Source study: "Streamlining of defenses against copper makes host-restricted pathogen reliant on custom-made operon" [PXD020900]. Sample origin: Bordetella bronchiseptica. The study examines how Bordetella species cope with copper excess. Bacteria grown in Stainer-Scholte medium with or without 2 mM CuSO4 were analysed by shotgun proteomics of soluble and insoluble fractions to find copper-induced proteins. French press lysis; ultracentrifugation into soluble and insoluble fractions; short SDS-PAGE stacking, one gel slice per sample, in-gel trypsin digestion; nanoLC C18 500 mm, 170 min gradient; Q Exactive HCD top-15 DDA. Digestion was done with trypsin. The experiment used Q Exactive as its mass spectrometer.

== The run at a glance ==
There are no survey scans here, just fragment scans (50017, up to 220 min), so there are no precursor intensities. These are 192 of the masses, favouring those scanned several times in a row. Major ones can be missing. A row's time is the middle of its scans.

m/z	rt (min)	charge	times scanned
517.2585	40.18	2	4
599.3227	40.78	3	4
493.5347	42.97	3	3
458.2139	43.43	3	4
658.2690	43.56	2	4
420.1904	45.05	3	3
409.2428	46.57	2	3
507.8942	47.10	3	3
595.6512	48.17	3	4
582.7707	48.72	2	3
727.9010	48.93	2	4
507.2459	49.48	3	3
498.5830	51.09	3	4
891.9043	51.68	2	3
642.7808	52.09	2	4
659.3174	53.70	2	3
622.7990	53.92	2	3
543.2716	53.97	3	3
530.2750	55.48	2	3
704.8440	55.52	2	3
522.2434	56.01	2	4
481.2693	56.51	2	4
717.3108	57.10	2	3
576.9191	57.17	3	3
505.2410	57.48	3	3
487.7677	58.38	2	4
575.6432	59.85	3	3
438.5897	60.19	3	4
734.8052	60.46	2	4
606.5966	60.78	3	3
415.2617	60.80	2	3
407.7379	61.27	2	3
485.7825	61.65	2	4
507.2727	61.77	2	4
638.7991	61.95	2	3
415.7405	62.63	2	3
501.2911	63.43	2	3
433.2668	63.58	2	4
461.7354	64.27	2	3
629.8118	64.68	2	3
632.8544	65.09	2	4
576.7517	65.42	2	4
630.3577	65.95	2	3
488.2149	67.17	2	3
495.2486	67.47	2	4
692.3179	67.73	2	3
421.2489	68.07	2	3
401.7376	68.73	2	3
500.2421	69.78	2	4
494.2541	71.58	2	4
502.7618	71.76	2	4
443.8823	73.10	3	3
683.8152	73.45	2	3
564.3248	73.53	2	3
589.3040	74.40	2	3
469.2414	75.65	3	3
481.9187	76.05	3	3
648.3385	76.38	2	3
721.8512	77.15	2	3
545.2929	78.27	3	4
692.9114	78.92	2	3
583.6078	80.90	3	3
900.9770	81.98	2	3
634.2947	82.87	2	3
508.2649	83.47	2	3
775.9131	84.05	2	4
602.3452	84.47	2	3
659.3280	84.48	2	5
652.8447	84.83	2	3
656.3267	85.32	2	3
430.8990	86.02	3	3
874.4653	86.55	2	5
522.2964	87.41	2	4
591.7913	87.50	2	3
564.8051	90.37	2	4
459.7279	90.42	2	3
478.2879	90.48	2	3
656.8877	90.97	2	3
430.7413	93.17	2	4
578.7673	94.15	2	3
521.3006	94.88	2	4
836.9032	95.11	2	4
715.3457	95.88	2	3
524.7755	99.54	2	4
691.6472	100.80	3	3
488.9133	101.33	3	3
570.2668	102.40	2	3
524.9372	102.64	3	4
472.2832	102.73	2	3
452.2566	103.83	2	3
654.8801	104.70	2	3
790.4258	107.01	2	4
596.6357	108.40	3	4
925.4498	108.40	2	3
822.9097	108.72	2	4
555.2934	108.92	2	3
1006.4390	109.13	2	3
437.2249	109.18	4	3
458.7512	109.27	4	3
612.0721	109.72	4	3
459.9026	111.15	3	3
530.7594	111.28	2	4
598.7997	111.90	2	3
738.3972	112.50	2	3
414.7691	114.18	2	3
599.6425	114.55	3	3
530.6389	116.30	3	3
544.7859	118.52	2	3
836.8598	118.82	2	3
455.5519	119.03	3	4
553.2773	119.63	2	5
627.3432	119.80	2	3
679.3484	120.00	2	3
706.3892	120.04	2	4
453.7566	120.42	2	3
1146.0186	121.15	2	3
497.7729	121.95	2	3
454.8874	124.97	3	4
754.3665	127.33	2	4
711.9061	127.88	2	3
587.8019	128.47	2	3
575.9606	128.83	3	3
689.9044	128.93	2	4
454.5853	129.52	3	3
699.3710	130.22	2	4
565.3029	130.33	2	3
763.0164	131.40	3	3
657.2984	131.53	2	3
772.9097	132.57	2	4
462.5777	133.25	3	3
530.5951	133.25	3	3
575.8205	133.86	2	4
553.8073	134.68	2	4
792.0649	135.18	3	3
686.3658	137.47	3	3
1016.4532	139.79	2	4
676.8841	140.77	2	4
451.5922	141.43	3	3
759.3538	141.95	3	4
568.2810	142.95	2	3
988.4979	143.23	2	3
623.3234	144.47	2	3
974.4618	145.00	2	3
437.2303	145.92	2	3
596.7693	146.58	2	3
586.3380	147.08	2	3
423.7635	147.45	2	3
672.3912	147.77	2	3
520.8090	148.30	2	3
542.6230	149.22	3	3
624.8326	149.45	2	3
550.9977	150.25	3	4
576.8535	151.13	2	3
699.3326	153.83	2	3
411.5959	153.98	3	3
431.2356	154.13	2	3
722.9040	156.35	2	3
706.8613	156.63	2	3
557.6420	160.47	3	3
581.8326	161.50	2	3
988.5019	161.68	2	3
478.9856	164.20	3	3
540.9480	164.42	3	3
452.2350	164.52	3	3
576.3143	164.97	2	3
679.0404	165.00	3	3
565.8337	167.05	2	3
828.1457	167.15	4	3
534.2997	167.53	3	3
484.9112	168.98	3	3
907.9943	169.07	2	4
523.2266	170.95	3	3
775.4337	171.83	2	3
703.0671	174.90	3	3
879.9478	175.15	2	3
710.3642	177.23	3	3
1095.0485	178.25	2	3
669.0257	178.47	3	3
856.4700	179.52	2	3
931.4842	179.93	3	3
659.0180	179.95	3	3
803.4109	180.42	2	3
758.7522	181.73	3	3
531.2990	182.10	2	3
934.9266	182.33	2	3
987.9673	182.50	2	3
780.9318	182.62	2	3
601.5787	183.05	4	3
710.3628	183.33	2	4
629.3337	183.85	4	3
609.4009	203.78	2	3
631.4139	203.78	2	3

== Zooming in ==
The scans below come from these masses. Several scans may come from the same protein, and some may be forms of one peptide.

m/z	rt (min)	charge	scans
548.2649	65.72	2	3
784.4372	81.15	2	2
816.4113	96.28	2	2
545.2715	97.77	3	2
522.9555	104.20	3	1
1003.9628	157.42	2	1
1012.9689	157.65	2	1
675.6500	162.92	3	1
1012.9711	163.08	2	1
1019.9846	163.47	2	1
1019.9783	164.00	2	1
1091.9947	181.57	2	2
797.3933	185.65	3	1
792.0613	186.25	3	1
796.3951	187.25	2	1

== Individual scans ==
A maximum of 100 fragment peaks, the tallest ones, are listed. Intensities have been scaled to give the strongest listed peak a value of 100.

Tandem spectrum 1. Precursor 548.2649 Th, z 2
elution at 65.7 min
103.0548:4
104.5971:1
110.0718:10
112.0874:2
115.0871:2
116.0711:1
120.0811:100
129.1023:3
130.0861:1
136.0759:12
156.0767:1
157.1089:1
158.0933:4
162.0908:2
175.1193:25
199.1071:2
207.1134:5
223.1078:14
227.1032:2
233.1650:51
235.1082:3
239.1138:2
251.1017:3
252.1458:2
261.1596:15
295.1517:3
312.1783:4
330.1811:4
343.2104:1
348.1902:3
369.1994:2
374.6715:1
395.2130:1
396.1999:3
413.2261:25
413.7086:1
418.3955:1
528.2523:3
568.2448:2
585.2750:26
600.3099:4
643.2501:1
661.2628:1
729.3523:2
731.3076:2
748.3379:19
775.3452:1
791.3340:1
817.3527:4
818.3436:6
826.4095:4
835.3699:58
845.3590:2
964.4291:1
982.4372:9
Assigned peaks:
mz,ion
110.07,H immonium
112.09,R-NH3 immonium
120.08,F immonium
136.08,Y immonium
157.11,y1-H2O
158.09,y1-NH3
175.12,y1
207.11,FS-CO internal
223.11,SY-CO internal
233.17,a2
235.11,FS internal
239.11,TH internal
251.10,SY internal
261.16,b2
295.15,y2-NH3
312.18,y2
330.18,b3-H2O
348.19,b3
374.67,y6++
395.21,y3-H2O
396.20,y3-NH3
413.23,y3
528.25,y4
568.24,y5-NH3
585.28,y5
731.31,y6-NH3
748.34,y6
817.35,y7-H2O
818.34,y7-NH3
835.37,y7
964.43,y8-H2O
982.44,y8
Match: LFSYGDTHR - 0.99

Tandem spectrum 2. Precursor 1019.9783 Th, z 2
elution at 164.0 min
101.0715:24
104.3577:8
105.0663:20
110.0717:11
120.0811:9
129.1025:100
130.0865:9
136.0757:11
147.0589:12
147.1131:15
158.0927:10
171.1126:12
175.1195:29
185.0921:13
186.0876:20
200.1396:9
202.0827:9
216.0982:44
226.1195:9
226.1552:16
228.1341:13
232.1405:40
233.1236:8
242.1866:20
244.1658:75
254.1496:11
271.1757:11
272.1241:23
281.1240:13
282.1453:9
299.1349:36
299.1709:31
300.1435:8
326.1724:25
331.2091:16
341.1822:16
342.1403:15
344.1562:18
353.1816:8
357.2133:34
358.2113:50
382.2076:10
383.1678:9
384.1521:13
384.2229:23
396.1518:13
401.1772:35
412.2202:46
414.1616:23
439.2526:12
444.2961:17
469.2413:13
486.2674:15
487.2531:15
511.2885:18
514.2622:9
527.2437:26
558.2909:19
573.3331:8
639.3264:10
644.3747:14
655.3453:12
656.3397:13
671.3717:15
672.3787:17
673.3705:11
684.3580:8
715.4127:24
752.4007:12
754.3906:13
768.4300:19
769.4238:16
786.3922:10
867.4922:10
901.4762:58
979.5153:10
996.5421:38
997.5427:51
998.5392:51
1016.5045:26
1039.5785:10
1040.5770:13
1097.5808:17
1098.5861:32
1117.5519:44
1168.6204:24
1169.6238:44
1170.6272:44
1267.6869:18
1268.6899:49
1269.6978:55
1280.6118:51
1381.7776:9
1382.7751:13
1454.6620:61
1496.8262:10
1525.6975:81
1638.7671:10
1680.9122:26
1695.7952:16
Assigned peaks:
mz,ion
101.07,Q immonium
136.08,Y immonium
158.09,y1-NH3
175.12,y1
216.10,b2
232.14,y2
272.12,EAA internal
299.17,QGI internal
331.21,y3
344.16,b3
383.17,b4-H2O
384.15,b4-NH3
401.18,b4
444.30,y4
486.27,a5
514.26,b5
573.33,y5
644.37,y6
715.41,y7
901.48,y9
1016.50,y10
1117.55,y11
1280.61,y12
1454.66,y13
1525.70,y14
1638.77,y15
1695.80,y16
Match: SQQGIAC[Propionamide]YTDGEAAELVGR - 0.75; or none of these - 0.25

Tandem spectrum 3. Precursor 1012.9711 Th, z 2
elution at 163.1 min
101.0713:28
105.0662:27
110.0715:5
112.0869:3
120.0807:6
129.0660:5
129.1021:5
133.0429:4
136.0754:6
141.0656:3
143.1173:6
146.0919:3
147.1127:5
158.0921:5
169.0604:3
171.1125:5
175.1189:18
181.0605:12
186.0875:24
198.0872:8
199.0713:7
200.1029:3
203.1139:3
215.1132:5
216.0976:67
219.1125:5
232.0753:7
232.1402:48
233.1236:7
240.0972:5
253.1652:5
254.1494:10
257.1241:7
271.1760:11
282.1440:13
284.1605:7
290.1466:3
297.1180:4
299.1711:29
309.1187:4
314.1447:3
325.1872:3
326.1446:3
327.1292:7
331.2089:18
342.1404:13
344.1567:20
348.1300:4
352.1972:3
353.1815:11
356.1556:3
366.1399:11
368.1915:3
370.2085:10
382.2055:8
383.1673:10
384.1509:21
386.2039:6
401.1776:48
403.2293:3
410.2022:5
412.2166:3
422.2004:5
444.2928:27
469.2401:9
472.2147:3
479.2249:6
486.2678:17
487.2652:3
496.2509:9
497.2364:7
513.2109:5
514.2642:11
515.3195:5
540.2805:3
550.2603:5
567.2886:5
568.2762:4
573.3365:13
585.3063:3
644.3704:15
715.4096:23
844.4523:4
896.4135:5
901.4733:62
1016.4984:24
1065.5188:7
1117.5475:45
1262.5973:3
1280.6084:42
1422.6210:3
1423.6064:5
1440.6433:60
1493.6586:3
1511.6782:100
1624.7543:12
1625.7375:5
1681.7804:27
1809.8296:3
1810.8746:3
Assigned peaks:
mz,ion
101.07,Q immonium
112.09,R-NH3 immonium
133.04,C(cam) immonium
136.08,Y immonium
143.12,GI-CO internal
158.09,y1-NH3
171.11,GI internal
175.12,y1
186.09,QG internal
198.09,b2-H2O
199.07,b2-NH3
215.11,y2-NH3
216.10,b2
232.08,AC[Carbamidomethyl] internal
232.14,y2
257.12,QQ internal
299.17,QGI internal
314.14,QQG internal
326.14,b3-H2O
327.13,b3-NH3
331.21,y3
344.16,b3
370.21,QGIA internal
383.17,b4-H2O
384.15,b4-NH3
401.18,b4
444.29,y4
486.27,a5
496.25,b5-H2O
497.24,b5-NH3
514.26,b5
567.29,b6-H2O
568.28,b6-NH3
573.34,y5
644.37,y6
715.41,y7
844.45,y8
896.41,y17-H2O++
901.47,y9
1016.50,y10
1117.55,y11
1262.60,y12-H2O
1280.61,y12
1422.62,y13-H2O
1423.61,y13-NH3
1440.64,y13
1493.66,y14-H2O
1511.68,y14
1624.75,y15
1681.78,y16
1809.83,y17
Match: SQQGIAC[Carbamidomethyl]YTDGEAAELVGR - 0.99

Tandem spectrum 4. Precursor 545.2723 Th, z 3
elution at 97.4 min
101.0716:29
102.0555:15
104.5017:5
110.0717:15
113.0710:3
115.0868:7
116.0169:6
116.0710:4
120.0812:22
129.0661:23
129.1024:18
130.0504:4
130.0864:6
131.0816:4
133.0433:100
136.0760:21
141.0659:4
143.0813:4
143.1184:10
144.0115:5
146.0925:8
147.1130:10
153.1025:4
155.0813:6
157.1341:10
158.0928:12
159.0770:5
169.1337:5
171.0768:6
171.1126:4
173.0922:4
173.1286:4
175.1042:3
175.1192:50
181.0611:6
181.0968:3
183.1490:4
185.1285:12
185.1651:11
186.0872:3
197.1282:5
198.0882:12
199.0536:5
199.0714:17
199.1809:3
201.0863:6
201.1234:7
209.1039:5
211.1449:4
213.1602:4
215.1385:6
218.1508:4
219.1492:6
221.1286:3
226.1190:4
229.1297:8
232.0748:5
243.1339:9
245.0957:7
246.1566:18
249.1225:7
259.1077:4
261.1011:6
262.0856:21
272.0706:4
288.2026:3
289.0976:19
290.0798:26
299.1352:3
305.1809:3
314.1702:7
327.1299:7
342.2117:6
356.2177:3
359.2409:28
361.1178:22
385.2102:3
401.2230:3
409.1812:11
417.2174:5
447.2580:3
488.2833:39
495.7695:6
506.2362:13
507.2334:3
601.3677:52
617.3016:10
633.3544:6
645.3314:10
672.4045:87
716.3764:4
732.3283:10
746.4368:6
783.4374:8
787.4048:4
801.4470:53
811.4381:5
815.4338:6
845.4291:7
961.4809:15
Assigned peaks:
mz,ion
101.07,Q immonium
102.06,E immonium
110.07,H immonium
158.09,y1-NH3
175.12,y1
181.10,y3++
209.10,b2
409.18,b4
506.24,b5
617.30,y6
716.38,b7
732.33,y7
787.40,b8
Match: HAAEPPLALDGQAADR isolated at M+2 - 0.35; or none of these - 0.65

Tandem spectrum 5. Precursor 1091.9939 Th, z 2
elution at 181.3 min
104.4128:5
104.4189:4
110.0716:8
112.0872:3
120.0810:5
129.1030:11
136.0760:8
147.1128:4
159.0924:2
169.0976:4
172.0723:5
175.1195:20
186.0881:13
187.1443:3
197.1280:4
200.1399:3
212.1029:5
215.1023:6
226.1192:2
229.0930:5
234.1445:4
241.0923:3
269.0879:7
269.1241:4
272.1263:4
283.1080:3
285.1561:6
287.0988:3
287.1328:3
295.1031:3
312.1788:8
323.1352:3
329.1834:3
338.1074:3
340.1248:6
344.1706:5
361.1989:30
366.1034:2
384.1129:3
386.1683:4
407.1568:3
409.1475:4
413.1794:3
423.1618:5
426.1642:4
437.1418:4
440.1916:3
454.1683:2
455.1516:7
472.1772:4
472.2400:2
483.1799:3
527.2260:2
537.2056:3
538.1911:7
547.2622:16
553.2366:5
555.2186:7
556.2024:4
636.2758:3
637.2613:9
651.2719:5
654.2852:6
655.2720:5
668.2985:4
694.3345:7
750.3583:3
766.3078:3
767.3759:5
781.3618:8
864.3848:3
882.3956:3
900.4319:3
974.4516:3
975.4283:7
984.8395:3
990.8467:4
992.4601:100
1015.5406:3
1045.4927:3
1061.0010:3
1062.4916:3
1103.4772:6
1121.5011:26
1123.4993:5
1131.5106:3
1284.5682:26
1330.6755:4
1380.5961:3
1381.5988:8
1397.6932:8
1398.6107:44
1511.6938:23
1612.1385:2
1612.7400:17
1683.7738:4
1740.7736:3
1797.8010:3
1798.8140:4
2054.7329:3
Assigned peaks:
mz,ion
112.09,R-NH3 immonium
120.08,F immonium
136.08,Y immonium
159.09,W immonium
172.07,GN internal
175.12,y1
186.09,GGA internal
212.10,PN internal
215.10,b2
229.09,GNG internal
272.13,b3
287.10,DGN internal
287.13,GGAT internal
329.18,TLN internal
344.17,y2-NH3
361.20,y2
386.17,b4
407.16,NYE internal
426.16,b5-NH3
483.18,b6-NH3
547.26,y4
553.24,b7-H2O
654.29,b8-H2O
655.27,b8-NH3
694.33,y5
767.38,b9-H2O
781.36,y6
882.40,b10-NH3
974.45,y8-H2O
975.43,y8-NH3
992.46,y8
1062.49,b11
1121.50,y9
1284.57,y10
1380.60,y11-H2O
1381.60,y11-NH3
1398.61,y11
1511.69,y12
1612.74,y13
1683.77,y14
Match: VDGNGGATLNYEPNSFGEWR - 0.99

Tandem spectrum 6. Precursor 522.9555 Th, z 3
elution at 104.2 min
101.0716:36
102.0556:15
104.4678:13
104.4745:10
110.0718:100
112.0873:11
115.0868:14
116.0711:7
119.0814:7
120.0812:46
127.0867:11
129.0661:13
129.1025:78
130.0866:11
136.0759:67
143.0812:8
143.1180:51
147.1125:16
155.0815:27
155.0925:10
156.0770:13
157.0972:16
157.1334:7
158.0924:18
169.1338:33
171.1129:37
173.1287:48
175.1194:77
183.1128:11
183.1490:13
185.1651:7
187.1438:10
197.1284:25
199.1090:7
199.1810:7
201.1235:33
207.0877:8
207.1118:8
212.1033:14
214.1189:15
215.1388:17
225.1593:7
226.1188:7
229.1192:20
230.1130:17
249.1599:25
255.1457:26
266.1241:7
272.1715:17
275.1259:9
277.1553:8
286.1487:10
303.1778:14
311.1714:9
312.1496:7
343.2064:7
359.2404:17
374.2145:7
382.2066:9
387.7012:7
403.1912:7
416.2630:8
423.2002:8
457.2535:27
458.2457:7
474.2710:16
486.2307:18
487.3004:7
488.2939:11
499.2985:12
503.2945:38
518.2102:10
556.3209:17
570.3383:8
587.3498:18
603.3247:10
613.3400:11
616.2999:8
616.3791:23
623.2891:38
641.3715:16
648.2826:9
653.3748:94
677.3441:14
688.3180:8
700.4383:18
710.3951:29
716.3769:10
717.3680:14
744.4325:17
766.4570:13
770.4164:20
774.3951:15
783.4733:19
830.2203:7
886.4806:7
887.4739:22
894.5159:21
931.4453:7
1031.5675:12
Assigned peaks:
mz,ion
101.07,Q immonium
110.07,H immonium
112.09,R-NH3 immonium
143.12,a2
158.09,y1-NH3
171.11,b2
175.12,y1
255.15,y2-NH3
272.17,y2
311.17,PVN internal
343.21,y3
382.21,PVNA internal
423.20,GIN[Deamidated]H internal
457.25,y4
518.21,N[Deamidated]HHQ internal
556.32,y5
653.37,y6
766.46,y7
894.52,y8
1031.57,y9
Match: LGIN[Deamidated]HHQIPVNAPR - 0.85; or none of these - 0.15

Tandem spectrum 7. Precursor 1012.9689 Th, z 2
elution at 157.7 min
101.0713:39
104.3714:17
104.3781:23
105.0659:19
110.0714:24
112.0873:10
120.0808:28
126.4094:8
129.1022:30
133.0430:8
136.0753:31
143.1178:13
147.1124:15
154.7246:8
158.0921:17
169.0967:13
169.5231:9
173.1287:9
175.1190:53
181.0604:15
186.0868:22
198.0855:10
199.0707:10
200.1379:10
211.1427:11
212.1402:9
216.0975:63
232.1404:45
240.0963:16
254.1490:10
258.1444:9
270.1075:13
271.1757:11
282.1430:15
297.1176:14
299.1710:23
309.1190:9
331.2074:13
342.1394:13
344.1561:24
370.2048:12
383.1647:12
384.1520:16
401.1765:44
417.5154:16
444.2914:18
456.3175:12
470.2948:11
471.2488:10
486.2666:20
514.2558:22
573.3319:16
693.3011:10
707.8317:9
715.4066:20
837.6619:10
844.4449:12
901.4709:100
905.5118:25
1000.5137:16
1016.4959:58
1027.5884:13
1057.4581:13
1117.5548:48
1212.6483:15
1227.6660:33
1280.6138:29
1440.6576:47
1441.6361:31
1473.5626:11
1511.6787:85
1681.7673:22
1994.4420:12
Same precursor as scan 3, but 5 min earlier. The peaks in common include that scan's y8, y9, y10, y11, y12, y13, y14 and y16.
Assigned peaks:
mz,ion
101.07,Q immonium
112.09,R-NH3 immonium
133.04,C(cam) immonium
136.08,Y immonium
158.09,y1-NH3
175.12,y1
186.09,QG internal
198.09,b2-H2O
199.07,b2-NH3
216.10,b2
232.14,y2
299.17,QGI internal
331.21,y3
344.16,b3
370.20,QGIA internal
383.16,b4-H2O
384.15,b4-NH3
401.18,b4
444.29,y4
486.27,a5
514.26,b5
573.33,y5
715.41,y7
844.44,y8
901.47,y9
1016.50,y10
1117.55,y11
1280.61,y12
1440.66,y13
1511.68,y14
1681.77,y16
Match: SQQGIAC[Carbamidomethyl]YTDGEAAELVGR - 0.99

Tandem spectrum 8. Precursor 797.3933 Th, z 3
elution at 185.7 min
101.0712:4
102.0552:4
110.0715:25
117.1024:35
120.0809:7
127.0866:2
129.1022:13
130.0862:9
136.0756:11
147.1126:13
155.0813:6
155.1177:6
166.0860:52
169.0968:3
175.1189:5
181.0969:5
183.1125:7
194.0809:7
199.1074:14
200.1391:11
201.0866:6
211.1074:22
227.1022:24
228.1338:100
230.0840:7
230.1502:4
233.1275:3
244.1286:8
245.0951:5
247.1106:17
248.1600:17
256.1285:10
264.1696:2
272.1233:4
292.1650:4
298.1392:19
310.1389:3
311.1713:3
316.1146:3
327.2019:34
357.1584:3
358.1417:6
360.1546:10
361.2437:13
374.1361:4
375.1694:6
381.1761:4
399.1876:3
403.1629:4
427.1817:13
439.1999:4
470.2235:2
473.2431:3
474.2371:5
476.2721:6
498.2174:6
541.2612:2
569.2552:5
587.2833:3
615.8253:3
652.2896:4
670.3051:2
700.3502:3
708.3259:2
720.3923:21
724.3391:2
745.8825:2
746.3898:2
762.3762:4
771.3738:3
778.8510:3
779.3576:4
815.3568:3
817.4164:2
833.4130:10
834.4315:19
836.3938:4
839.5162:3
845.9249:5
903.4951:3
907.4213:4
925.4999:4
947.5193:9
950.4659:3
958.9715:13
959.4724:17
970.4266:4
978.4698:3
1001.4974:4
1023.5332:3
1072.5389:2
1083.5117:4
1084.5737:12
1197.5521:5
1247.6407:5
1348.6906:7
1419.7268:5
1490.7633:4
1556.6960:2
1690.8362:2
Assigned peaks:
mz,ion
101.07,Q immonium
102.06,E immonium
110.07,H immonium
120.08,F immonium
129.10,y1-H2O
130.09,y1-NH3
136.08,Y immonium
147.11,y1
199.11,PE-CO internal
200.14,a2
201.09,EA internal
211.11,b2-NH3
227.10,PE internal
228.13,b2
230.15,y2-H2O
244.13,AAT internal
245.10,M[Oxidation]P internal
247.11,VM[Oxidation] internal
248.16,y2
272.12,AEA internal
298.14,PEA internal
327.20,b3
360.15,PFD internal
361.24,y3
374.14,M[Oxidation]PE internal
375.17,QVM[Oxidation] internal
427.18,PEAE internal
474.24,b4
476.27,y4
498.22,PEAEA internal
569.26,PEAEAA internal
720.39,y6
745.88,y13++
746.39,y13++ 13C
771.37,b7
834.43,y7
845.92,y15++
947.52,y8
950.47,y17-NH3++
958.97,y17++
959.47,y17++ 13C
1084.57,y9
1247.64,y10
1348.69,y11
1419.73,y12
1490.76,y13
1690.84,y15
Match: VQVM[Oxidation]PEAEAATYHINPFDLTK - 0.99

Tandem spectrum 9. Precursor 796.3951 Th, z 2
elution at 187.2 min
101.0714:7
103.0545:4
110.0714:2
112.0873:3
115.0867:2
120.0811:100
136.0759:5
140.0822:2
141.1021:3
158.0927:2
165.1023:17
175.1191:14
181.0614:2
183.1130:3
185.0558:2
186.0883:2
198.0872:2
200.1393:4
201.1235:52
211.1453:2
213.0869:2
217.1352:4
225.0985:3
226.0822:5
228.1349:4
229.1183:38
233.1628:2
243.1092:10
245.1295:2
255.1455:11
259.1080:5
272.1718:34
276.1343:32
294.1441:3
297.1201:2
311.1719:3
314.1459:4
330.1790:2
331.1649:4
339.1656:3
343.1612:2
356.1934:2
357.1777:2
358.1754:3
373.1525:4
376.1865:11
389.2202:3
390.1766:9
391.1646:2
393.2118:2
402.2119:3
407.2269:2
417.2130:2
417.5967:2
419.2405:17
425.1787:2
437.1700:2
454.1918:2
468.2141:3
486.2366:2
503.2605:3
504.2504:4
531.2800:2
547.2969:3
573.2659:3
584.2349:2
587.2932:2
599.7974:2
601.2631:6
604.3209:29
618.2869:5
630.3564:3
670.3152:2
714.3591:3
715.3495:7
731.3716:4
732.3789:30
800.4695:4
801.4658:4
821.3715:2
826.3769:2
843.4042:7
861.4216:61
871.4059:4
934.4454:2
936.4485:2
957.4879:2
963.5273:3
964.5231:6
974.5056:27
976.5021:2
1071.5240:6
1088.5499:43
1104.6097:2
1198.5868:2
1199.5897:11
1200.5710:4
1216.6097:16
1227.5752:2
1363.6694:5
Assigned peaks:
mz,ion
101.07,Q immonium
112.09,R-NH3 immonium
120.08,F immonium
158.09,y1-NH3
175.12,y1
186.09,QG internal
200.14,NI-CO internal
201.12,a2
217.14,FP-CO internal
228.13,NI internal
229.12,b2
243.11,QN internal
245.13,FP internal
255.15,y2-NH3
272.17,y2
276.13,FQ internal
314.15,QGQ internal
339.17,NIE-H2O internal
356.19,QNI internal
357.18,NIE internal
358.18,b3-H2O
376.19,b3
389.22,LFQ internal
390.18,FQN internal
402.21,y3-NH3
419.24,y3
486.24,b4-H2O
503.26,LFQN internal
504.25,b4
547.30,y4
587.29,y5-NH3
599.80,y10-H2O++
601.26,b5-NH3
604.32,y5
618.29,b5
715.35,y6-NH3
731.37,b6
732.38,y6
861.42,y7
957.49,y8-NH3
974.51,y8
1071.52,y9-NH3
1088.55,y9
1198.59,y10-H2O
1199.59,y10-NH3
1216.61,y10
1363.67,y11
Match: DLFQNIEQGQFPR - 0.99

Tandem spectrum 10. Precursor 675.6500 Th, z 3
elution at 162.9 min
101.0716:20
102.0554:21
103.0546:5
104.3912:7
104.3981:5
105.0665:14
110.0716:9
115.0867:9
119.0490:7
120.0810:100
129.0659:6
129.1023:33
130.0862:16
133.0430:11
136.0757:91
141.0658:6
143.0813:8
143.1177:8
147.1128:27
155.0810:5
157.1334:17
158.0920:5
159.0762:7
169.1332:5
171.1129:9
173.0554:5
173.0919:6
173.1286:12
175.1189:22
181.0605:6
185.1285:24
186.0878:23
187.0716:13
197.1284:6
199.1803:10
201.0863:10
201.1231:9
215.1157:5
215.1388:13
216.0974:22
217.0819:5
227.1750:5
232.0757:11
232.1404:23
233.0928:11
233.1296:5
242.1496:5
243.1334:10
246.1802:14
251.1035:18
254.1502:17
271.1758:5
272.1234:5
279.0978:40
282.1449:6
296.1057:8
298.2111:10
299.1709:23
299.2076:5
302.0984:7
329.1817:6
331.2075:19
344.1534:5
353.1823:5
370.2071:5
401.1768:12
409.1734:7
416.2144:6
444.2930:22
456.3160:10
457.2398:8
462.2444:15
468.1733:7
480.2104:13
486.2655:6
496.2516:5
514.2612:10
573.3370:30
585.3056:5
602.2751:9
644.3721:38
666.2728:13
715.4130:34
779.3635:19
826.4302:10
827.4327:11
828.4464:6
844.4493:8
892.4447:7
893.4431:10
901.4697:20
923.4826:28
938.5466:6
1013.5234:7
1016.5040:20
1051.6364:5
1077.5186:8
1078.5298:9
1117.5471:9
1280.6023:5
Same neutral mass as scan 3, at another charge and at about the same time. Shared peaks include that scan's y5, y6, y7, y8, y9, y10, y11 and y12.
Assigned peaks:
mz,ion
101.07,Q immonium
102.06,E immonium
133.04,C(cam) immonium
136.08,Y immonium
158.09,y1-NH3
175.12,y1
215.12,y2-NH3
216.10,b2
232.14,y2
242.15,GIA internal
272.12,EAA internal
299.17,QGI internal
302.10,DGE internal
331.21,y3
344.15,b3
370.21,QGIA internal
401.18,b4
444.29,y4
486.27,a5
496.25,b5-H2O
514.26,b5
573.34,y5
585.31,b6
644.37,y6
715.41,y7
826.43,y8-H2O
827.43,y8-NH3
844.45,y8
901.47,y9
1016.50,y10
1117.55,y11
1280.60,y12
Match: SQQGIAC[Carbamidomethyl]YTDGEAAELVGR - 0.99

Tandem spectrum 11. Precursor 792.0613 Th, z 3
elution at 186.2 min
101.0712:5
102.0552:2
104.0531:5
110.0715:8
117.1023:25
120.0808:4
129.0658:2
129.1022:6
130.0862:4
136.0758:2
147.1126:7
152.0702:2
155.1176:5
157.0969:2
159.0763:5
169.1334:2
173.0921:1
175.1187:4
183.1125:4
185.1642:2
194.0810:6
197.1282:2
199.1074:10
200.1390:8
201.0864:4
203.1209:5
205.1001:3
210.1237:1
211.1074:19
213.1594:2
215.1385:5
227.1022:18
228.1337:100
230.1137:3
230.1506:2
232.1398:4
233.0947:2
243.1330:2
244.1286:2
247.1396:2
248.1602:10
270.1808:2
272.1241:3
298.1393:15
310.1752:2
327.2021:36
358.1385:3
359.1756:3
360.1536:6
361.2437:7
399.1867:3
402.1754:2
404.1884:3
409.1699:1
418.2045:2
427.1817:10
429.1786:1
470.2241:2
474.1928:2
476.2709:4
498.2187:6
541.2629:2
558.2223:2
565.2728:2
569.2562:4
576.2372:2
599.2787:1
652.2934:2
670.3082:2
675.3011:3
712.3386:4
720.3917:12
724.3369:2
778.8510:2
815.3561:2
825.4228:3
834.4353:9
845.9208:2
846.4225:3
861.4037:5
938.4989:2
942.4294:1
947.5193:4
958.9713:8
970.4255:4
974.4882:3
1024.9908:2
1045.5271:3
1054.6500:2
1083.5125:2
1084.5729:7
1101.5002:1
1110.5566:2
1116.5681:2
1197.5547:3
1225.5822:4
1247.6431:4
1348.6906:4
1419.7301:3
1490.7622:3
Against scan 8, this peptide measures about 16.00 Da lighter. The peaks in common include scan 8's y8, y9, y10, y11, y12, y13, y15++ and y17++.
Assigned peaks:
mz,ion
101.07,Q immonium
102.06,E immonium
104.05,M immonium
110.07,H immonium
120.08,F immonium
129.10,y1-H2O
130.09,y1-NH3
136.08,Y immonium
147.11,y1
173.09,AT internal
197.13,LT-H2O internal
199.11,PE-CO internal
200.14,a2
201.09,EA internal
210.12,b2-H2O
211.11,b2-NH3
215.14,LT internal
227.10,PE internal
228.13,b2
230.15,y2-H2O
244.13,AAT internal
248.16,y2
272.12,AEA internal
298.14,PEA internal
310.18,b3-NH3
327.20,b3
359.18,QVM internal
360.15,PFD internal
361.24,y3
402.18,TYH internal
427.18,PEAE internal
429.18,MPEA internal
476.27,y4
498.22,PEAEA internal
569.26,PEAEAA internal
720.39,y6
834.44,y7
845.92,y15++
846.42,y15++ 13C
947.52,y8
958.97,y17++
1084.57,y9
1247.64,y10
1348.69,y11
1419.73,y12
1490.76,y13
Match: VQVMPEAEAATYHINPFDLTK - 0.99
Likely also present: TMSFAALSVVGDGDGR (2+), giving y1 175.12, y2 232.14, b2 233.09, y4 404.19, y6 576.24, y7 675.30, y9 861.40, y10 974.49, y11 1045.53, y12 1116.57

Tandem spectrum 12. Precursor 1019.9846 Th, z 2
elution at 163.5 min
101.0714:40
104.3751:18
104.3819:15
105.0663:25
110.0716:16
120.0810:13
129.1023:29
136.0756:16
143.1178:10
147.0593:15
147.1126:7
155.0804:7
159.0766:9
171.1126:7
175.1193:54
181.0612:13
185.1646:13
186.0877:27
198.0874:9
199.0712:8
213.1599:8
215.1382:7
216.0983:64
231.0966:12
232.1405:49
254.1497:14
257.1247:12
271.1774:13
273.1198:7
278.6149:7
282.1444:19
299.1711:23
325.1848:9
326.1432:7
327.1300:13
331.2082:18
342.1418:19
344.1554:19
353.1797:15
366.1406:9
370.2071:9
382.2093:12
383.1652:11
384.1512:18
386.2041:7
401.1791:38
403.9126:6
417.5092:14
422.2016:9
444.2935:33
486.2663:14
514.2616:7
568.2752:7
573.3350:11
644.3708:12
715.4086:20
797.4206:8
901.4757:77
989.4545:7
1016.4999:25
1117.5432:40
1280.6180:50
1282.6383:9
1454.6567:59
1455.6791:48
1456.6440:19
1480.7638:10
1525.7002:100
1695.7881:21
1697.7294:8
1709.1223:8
Against scan 10, this peptide measures about 14.03 Da heavier. Recurring here: scan 10's y4, y5, y6, y7, y9, y10, y11 and y12.
Assigned peaks:
mz,ion
101.07,Q immonium
136.08,Y immonium
143.12,GI-CO internal
171.11,GI internal
175.12,y1
185.16,LV-CO internal
186.09,QG internal
198.09,b2-H2O
199.07,b2-NH3
213.16,LV internal
216.10,b2
232.14,y2
257.12,QQ internal
299.17,QGI internal
326.14,b3-H2O
327.13,b3-NH3
331.21,y3
344.16,b3
370.21,QGIA internal
383.17,b4-H2O
384.15,b4-NH3
401.18,b4
444.29,y4
486.27,a5
514.26,b5
568.28,b6-NH3
573.34,y5
644.37,y6
715.41,y7
901.48,y9
1016.50,y10
1117.54,y11
1280.62,y12
1454.66,y13
1525.70,y14
1695.79,y16
Match: SQQGIAC[Propionamide]YTDGEAAELVGR - 0.90

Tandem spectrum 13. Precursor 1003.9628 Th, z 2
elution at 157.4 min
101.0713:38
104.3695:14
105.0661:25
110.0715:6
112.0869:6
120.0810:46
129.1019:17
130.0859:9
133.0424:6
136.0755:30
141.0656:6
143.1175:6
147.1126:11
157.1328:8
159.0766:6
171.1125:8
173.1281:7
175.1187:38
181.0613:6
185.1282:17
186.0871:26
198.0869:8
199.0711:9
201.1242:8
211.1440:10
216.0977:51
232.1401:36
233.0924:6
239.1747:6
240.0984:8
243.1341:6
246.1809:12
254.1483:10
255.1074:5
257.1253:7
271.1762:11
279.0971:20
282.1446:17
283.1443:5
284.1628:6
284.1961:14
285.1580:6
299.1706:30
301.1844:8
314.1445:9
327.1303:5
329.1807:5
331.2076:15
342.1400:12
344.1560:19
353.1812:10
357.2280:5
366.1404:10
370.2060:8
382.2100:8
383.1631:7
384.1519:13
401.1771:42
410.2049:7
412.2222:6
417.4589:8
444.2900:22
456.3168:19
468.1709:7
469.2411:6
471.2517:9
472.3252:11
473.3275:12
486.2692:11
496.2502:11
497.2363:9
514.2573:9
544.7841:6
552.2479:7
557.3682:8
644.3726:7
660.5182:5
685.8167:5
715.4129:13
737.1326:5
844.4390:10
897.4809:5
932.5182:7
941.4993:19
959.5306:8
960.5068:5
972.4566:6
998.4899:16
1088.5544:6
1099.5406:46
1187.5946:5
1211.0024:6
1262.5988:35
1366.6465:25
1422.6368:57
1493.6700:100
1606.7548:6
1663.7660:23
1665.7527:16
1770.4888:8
Against scan 7, the neutral mass is about 18.01 Da lighter. The peaks in common include scan 7's b4, b5, y1, y2, y3, y4, y7 and y8. Shifted by that mass: that scan's y10 to 998.49, y11 to 1099.54, y12 to 1262.60, y13 to 1422.64, y14 to 1493.67.
Assigned peaks:
mz,ion
101.07,Q immonium
112.09,R-NH3 immonium
133.04,C(cam) immonium
136.08,Y immonium
143.12,GI-CO internal
157.13,IA-CO internal
171.11,GI internal
175.12,y1
185.13,IA internal
186.09,QG internal
198.09,b2-H2O
199.07,b2-NH3
216.10,b2
232.14,y2
243.13,EL internal
257.13,QQ internal
299.17,QGI internal
314.14,QQG internal
327.13,b3-NH3
331.21,y3
344.16,b3
370.21,QGIA internal
383.16,b4-H2O
384.15,b4-NH3
401.18,b4
444.29,y4
486.27,a5
496.25,b5-H2O
497.24,b5-NH3
514.26,b5
644.37,y6
715.41,y7
844.44,y8
998.49,y10
1099.54,y11
1262.60,y12
1422.64,y13
1493.67,y14
1606.75,y15
1663.77,y16
Match: SQQGIAC[Carbamidomethyl]YTD[Dehydrated]GEAAELVGR - 0.80; or SQQGIAC[Carbamidomethyl]YTDGE[Dehydrated]AAELVGR - 0.05
Positional isomers that this scan does not fully resolve.

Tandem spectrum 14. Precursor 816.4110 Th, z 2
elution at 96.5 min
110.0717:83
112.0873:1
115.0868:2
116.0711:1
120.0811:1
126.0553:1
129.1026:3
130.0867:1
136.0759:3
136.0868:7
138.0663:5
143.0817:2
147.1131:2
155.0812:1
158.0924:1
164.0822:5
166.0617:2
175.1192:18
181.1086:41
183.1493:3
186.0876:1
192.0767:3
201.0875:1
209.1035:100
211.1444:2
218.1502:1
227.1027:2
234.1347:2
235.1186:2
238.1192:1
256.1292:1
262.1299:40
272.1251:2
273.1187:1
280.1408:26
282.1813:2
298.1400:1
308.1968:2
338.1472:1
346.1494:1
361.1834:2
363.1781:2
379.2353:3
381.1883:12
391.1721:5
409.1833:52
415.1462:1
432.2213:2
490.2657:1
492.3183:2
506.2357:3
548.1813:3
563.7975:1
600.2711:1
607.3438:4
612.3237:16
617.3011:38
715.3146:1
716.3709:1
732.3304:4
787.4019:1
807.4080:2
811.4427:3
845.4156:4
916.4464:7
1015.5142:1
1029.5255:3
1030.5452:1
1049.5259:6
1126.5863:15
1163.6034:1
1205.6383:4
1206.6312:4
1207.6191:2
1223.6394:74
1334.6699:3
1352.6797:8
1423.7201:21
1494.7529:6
Assigned peaks:
mz,ion
110.07,H immonium
112.09,R-NH3 immonium
115.09,AA-CO internal
143.08,AA internal
158.09,y1-NH3
175.12,y1
181.11,a2
183.15,PL-CO internal
186.09,GQ internal
201.09,AE internal
209.10,b2
211.14,PL internal
227.10,EP internal
262.13,b3-H2O
272.13,AAE internal
273.12,y2-NH3
280.14,b3
282.18,PLA internal
298.14,AEP internal
308.20,PPL internal
361.18,y3
379.24,PPLA internal
381.19,a4
391.17,b4-H2O
409.18,b4
432.22,y4
492.32,PPLAL internal
506.24,b5
563.80,y11++
600.27,y6-NH3
607.34,PPLALD internal
612.32,y12++
617.30,y6
716.37,b7
732.33,y7
807.41,precursor-H2O++
845.42,y8
916.45,y9
1015.51,b10
1029.53,y10
1126.59,y11
1205.64,y12-H2O
1206.63,y12-H2O 13C
1223.64,y12
1334.67,y13-H2O
1352.68,y13
1423.72,y14
1494.75,y15
Match: HAAEPPLALDGQAADR - 0.99

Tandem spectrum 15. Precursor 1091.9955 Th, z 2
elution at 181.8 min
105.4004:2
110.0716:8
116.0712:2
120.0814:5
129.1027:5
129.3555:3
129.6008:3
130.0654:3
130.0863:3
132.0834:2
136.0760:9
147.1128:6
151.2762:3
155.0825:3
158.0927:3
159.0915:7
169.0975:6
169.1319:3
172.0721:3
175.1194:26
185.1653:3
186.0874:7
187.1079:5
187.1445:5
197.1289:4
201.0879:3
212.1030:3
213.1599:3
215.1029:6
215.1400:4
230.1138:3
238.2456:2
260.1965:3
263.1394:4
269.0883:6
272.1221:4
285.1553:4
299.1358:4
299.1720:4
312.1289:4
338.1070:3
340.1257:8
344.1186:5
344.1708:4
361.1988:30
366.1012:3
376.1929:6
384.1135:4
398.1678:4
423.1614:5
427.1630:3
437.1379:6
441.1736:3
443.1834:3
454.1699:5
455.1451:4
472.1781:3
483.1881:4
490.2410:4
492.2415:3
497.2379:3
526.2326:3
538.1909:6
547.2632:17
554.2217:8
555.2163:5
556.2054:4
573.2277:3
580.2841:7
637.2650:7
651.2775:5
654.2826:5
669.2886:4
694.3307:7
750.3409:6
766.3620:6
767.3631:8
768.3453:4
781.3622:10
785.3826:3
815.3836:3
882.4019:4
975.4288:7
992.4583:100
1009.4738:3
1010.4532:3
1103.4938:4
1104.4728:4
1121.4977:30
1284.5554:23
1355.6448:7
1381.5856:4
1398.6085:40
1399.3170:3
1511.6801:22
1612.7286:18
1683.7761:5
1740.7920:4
Same precursor as scan 5. Recurring here: that scan's y6, y8, y9, y10, y11, y12, y13 and y14.
Assigned peaks:
mz,ion
120.08,F immonium
136.08,Y immonium
158.09,y1-NH3
159.09,W immonium
172.07,GN internal
175.12,y1
186.09,GGA internal
187.11,a2
187.14,TL-CO internal
197.13,TL-H2O internal
212.10,PN internal
215.10,b2
215.14,TL internal
230.11,GAT internal
272.12,b3
299.14,PNS internal
344.12,DGNG internal
344.17,y2-NH3
361.20,y2
443.18,b5
483.19,b6-NH3
490.24,y3
492.24,TLNY internal
547.26,y4
554.22,b7-NH3
654.28,b8-H2O
694.33,y5
767.36,b9-H2O
768.35,b9-NH3
781.36,y6
785.38,b9
882.40,b10-NH3
975.43,y8-NH3
992.46,y8
1103.49,y9-H2O
1104.47,y9-NH3
1121.50,y9
1284.56,y10
1381.59,y11-NH3
1398.61,y11
1511.68,y12
1612.73,y13
1683.78,y14
1740.79,y15
Match: VDGNGGATLNYEPNSFGEWR - 0.99

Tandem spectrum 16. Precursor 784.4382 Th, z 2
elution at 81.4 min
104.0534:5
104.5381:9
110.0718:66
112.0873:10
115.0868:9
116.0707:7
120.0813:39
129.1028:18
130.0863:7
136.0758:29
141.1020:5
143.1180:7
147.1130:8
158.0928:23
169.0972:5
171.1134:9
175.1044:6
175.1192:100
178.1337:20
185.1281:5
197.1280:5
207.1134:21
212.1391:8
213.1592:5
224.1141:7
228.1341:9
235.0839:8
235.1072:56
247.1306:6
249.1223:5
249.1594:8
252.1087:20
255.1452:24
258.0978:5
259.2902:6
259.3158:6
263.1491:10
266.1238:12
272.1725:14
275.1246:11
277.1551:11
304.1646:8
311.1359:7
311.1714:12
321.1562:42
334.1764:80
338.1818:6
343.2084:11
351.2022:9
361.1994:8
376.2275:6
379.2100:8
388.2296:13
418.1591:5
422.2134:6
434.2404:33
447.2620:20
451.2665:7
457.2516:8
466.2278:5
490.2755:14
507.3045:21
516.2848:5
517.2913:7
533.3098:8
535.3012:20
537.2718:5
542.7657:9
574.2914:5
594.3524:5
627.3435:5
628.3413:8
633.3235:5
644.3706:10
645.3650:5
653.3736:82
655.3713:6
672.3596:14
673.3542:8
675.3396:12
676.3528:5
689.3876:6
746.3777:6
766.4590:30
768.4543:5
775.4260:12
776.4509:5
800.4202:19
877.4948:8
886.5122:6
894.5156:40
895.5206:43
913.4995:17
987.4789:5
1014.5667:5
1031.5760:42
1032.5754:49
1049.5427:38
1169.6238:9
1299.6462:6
Assigned peaks:
mz,ion
110.07,H immonium
112.09,R-NH3 immonium
143.12,a2
158.09,y1-NH3
171.11,b2
175.12,y1
255.15,y2-NH3
272.17,y2
311.17,PVN internal
343.21,y3
379.21,HQI internal
422.21,GINH internal
457.25,y4
507.30,a5
517.29,b5-H2O
535.30,b5
633.32,y11-NH3++
653.37,y6
672.36,b6
766.46,y7
800.42,b7
877.49,y8-NH3
894.52,y8
895.52,y8 13C
913.50,b8
1031.58,y9
1032.58,y9 13C
Match: LGINHHQIPVNAPR isolated at M+2 - 0.99

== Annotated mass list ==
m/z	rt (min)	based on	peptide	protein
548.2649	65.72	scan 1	LFSYGDTHR	katA
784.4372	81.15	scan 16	LGINHHQIPVNAPR isolated at M+2	katA
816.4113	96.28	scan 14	HAAEPPLALDGQAADR	katA
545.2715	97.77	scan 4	HAAEPPLALDGQAADR isolated at M+2 (only a guess)	katA, if the peptide is right
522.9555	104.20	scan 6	LGIN[Deamidated]HHQIPVNAPR	katA
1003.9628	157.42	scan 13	SQQGIAC[Carbamidomethyl]YTD[Dehydrated]GEAAELVGR (site uncertain)	katA
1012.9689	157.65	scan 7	SQQGIAC[Carbamidomethyl]YTDGEAAELVGR	katA
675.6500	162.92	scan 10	SQQGIAC[Carbamidomethyl]YTDGEAAELVGR	katA
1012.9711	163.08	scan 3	SQQGIAC[Carbamidomethyl]YTDGEAAELVGR	katA
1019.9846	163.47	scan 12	SQQGIAC[Propionamide]YTDGEAAELVGR	katA
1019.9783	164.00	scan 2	SQQGIAC[Propionamide]YTDGEAAELVGR (uncertain)	katA, if the peptide is right
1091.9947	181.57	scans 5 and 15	VDGNGGATLNYEPNSFGEWR	katA
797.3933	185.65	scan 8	VQVM[Oxidation]PEAEAATYHINPFDLTK	katA
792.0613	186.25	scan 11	VQVMPEAEAATYHINPFDLTK	katA
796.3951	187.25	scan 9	DLFQNIEQGQFPR	katA

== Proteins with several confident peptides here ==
- Scans 1, 3, 5, 6, 7, 8, 9, 10, 11, 12, 13, 14, 15 and 16: 7 peptides of Catalase (katA, P0A324). These scans cover residues 220-238, 246-258, 263-283, 337-345, 348-361, 375-394 and 398-413 of its 482 residues. Scans 2 and 4 may belong here too.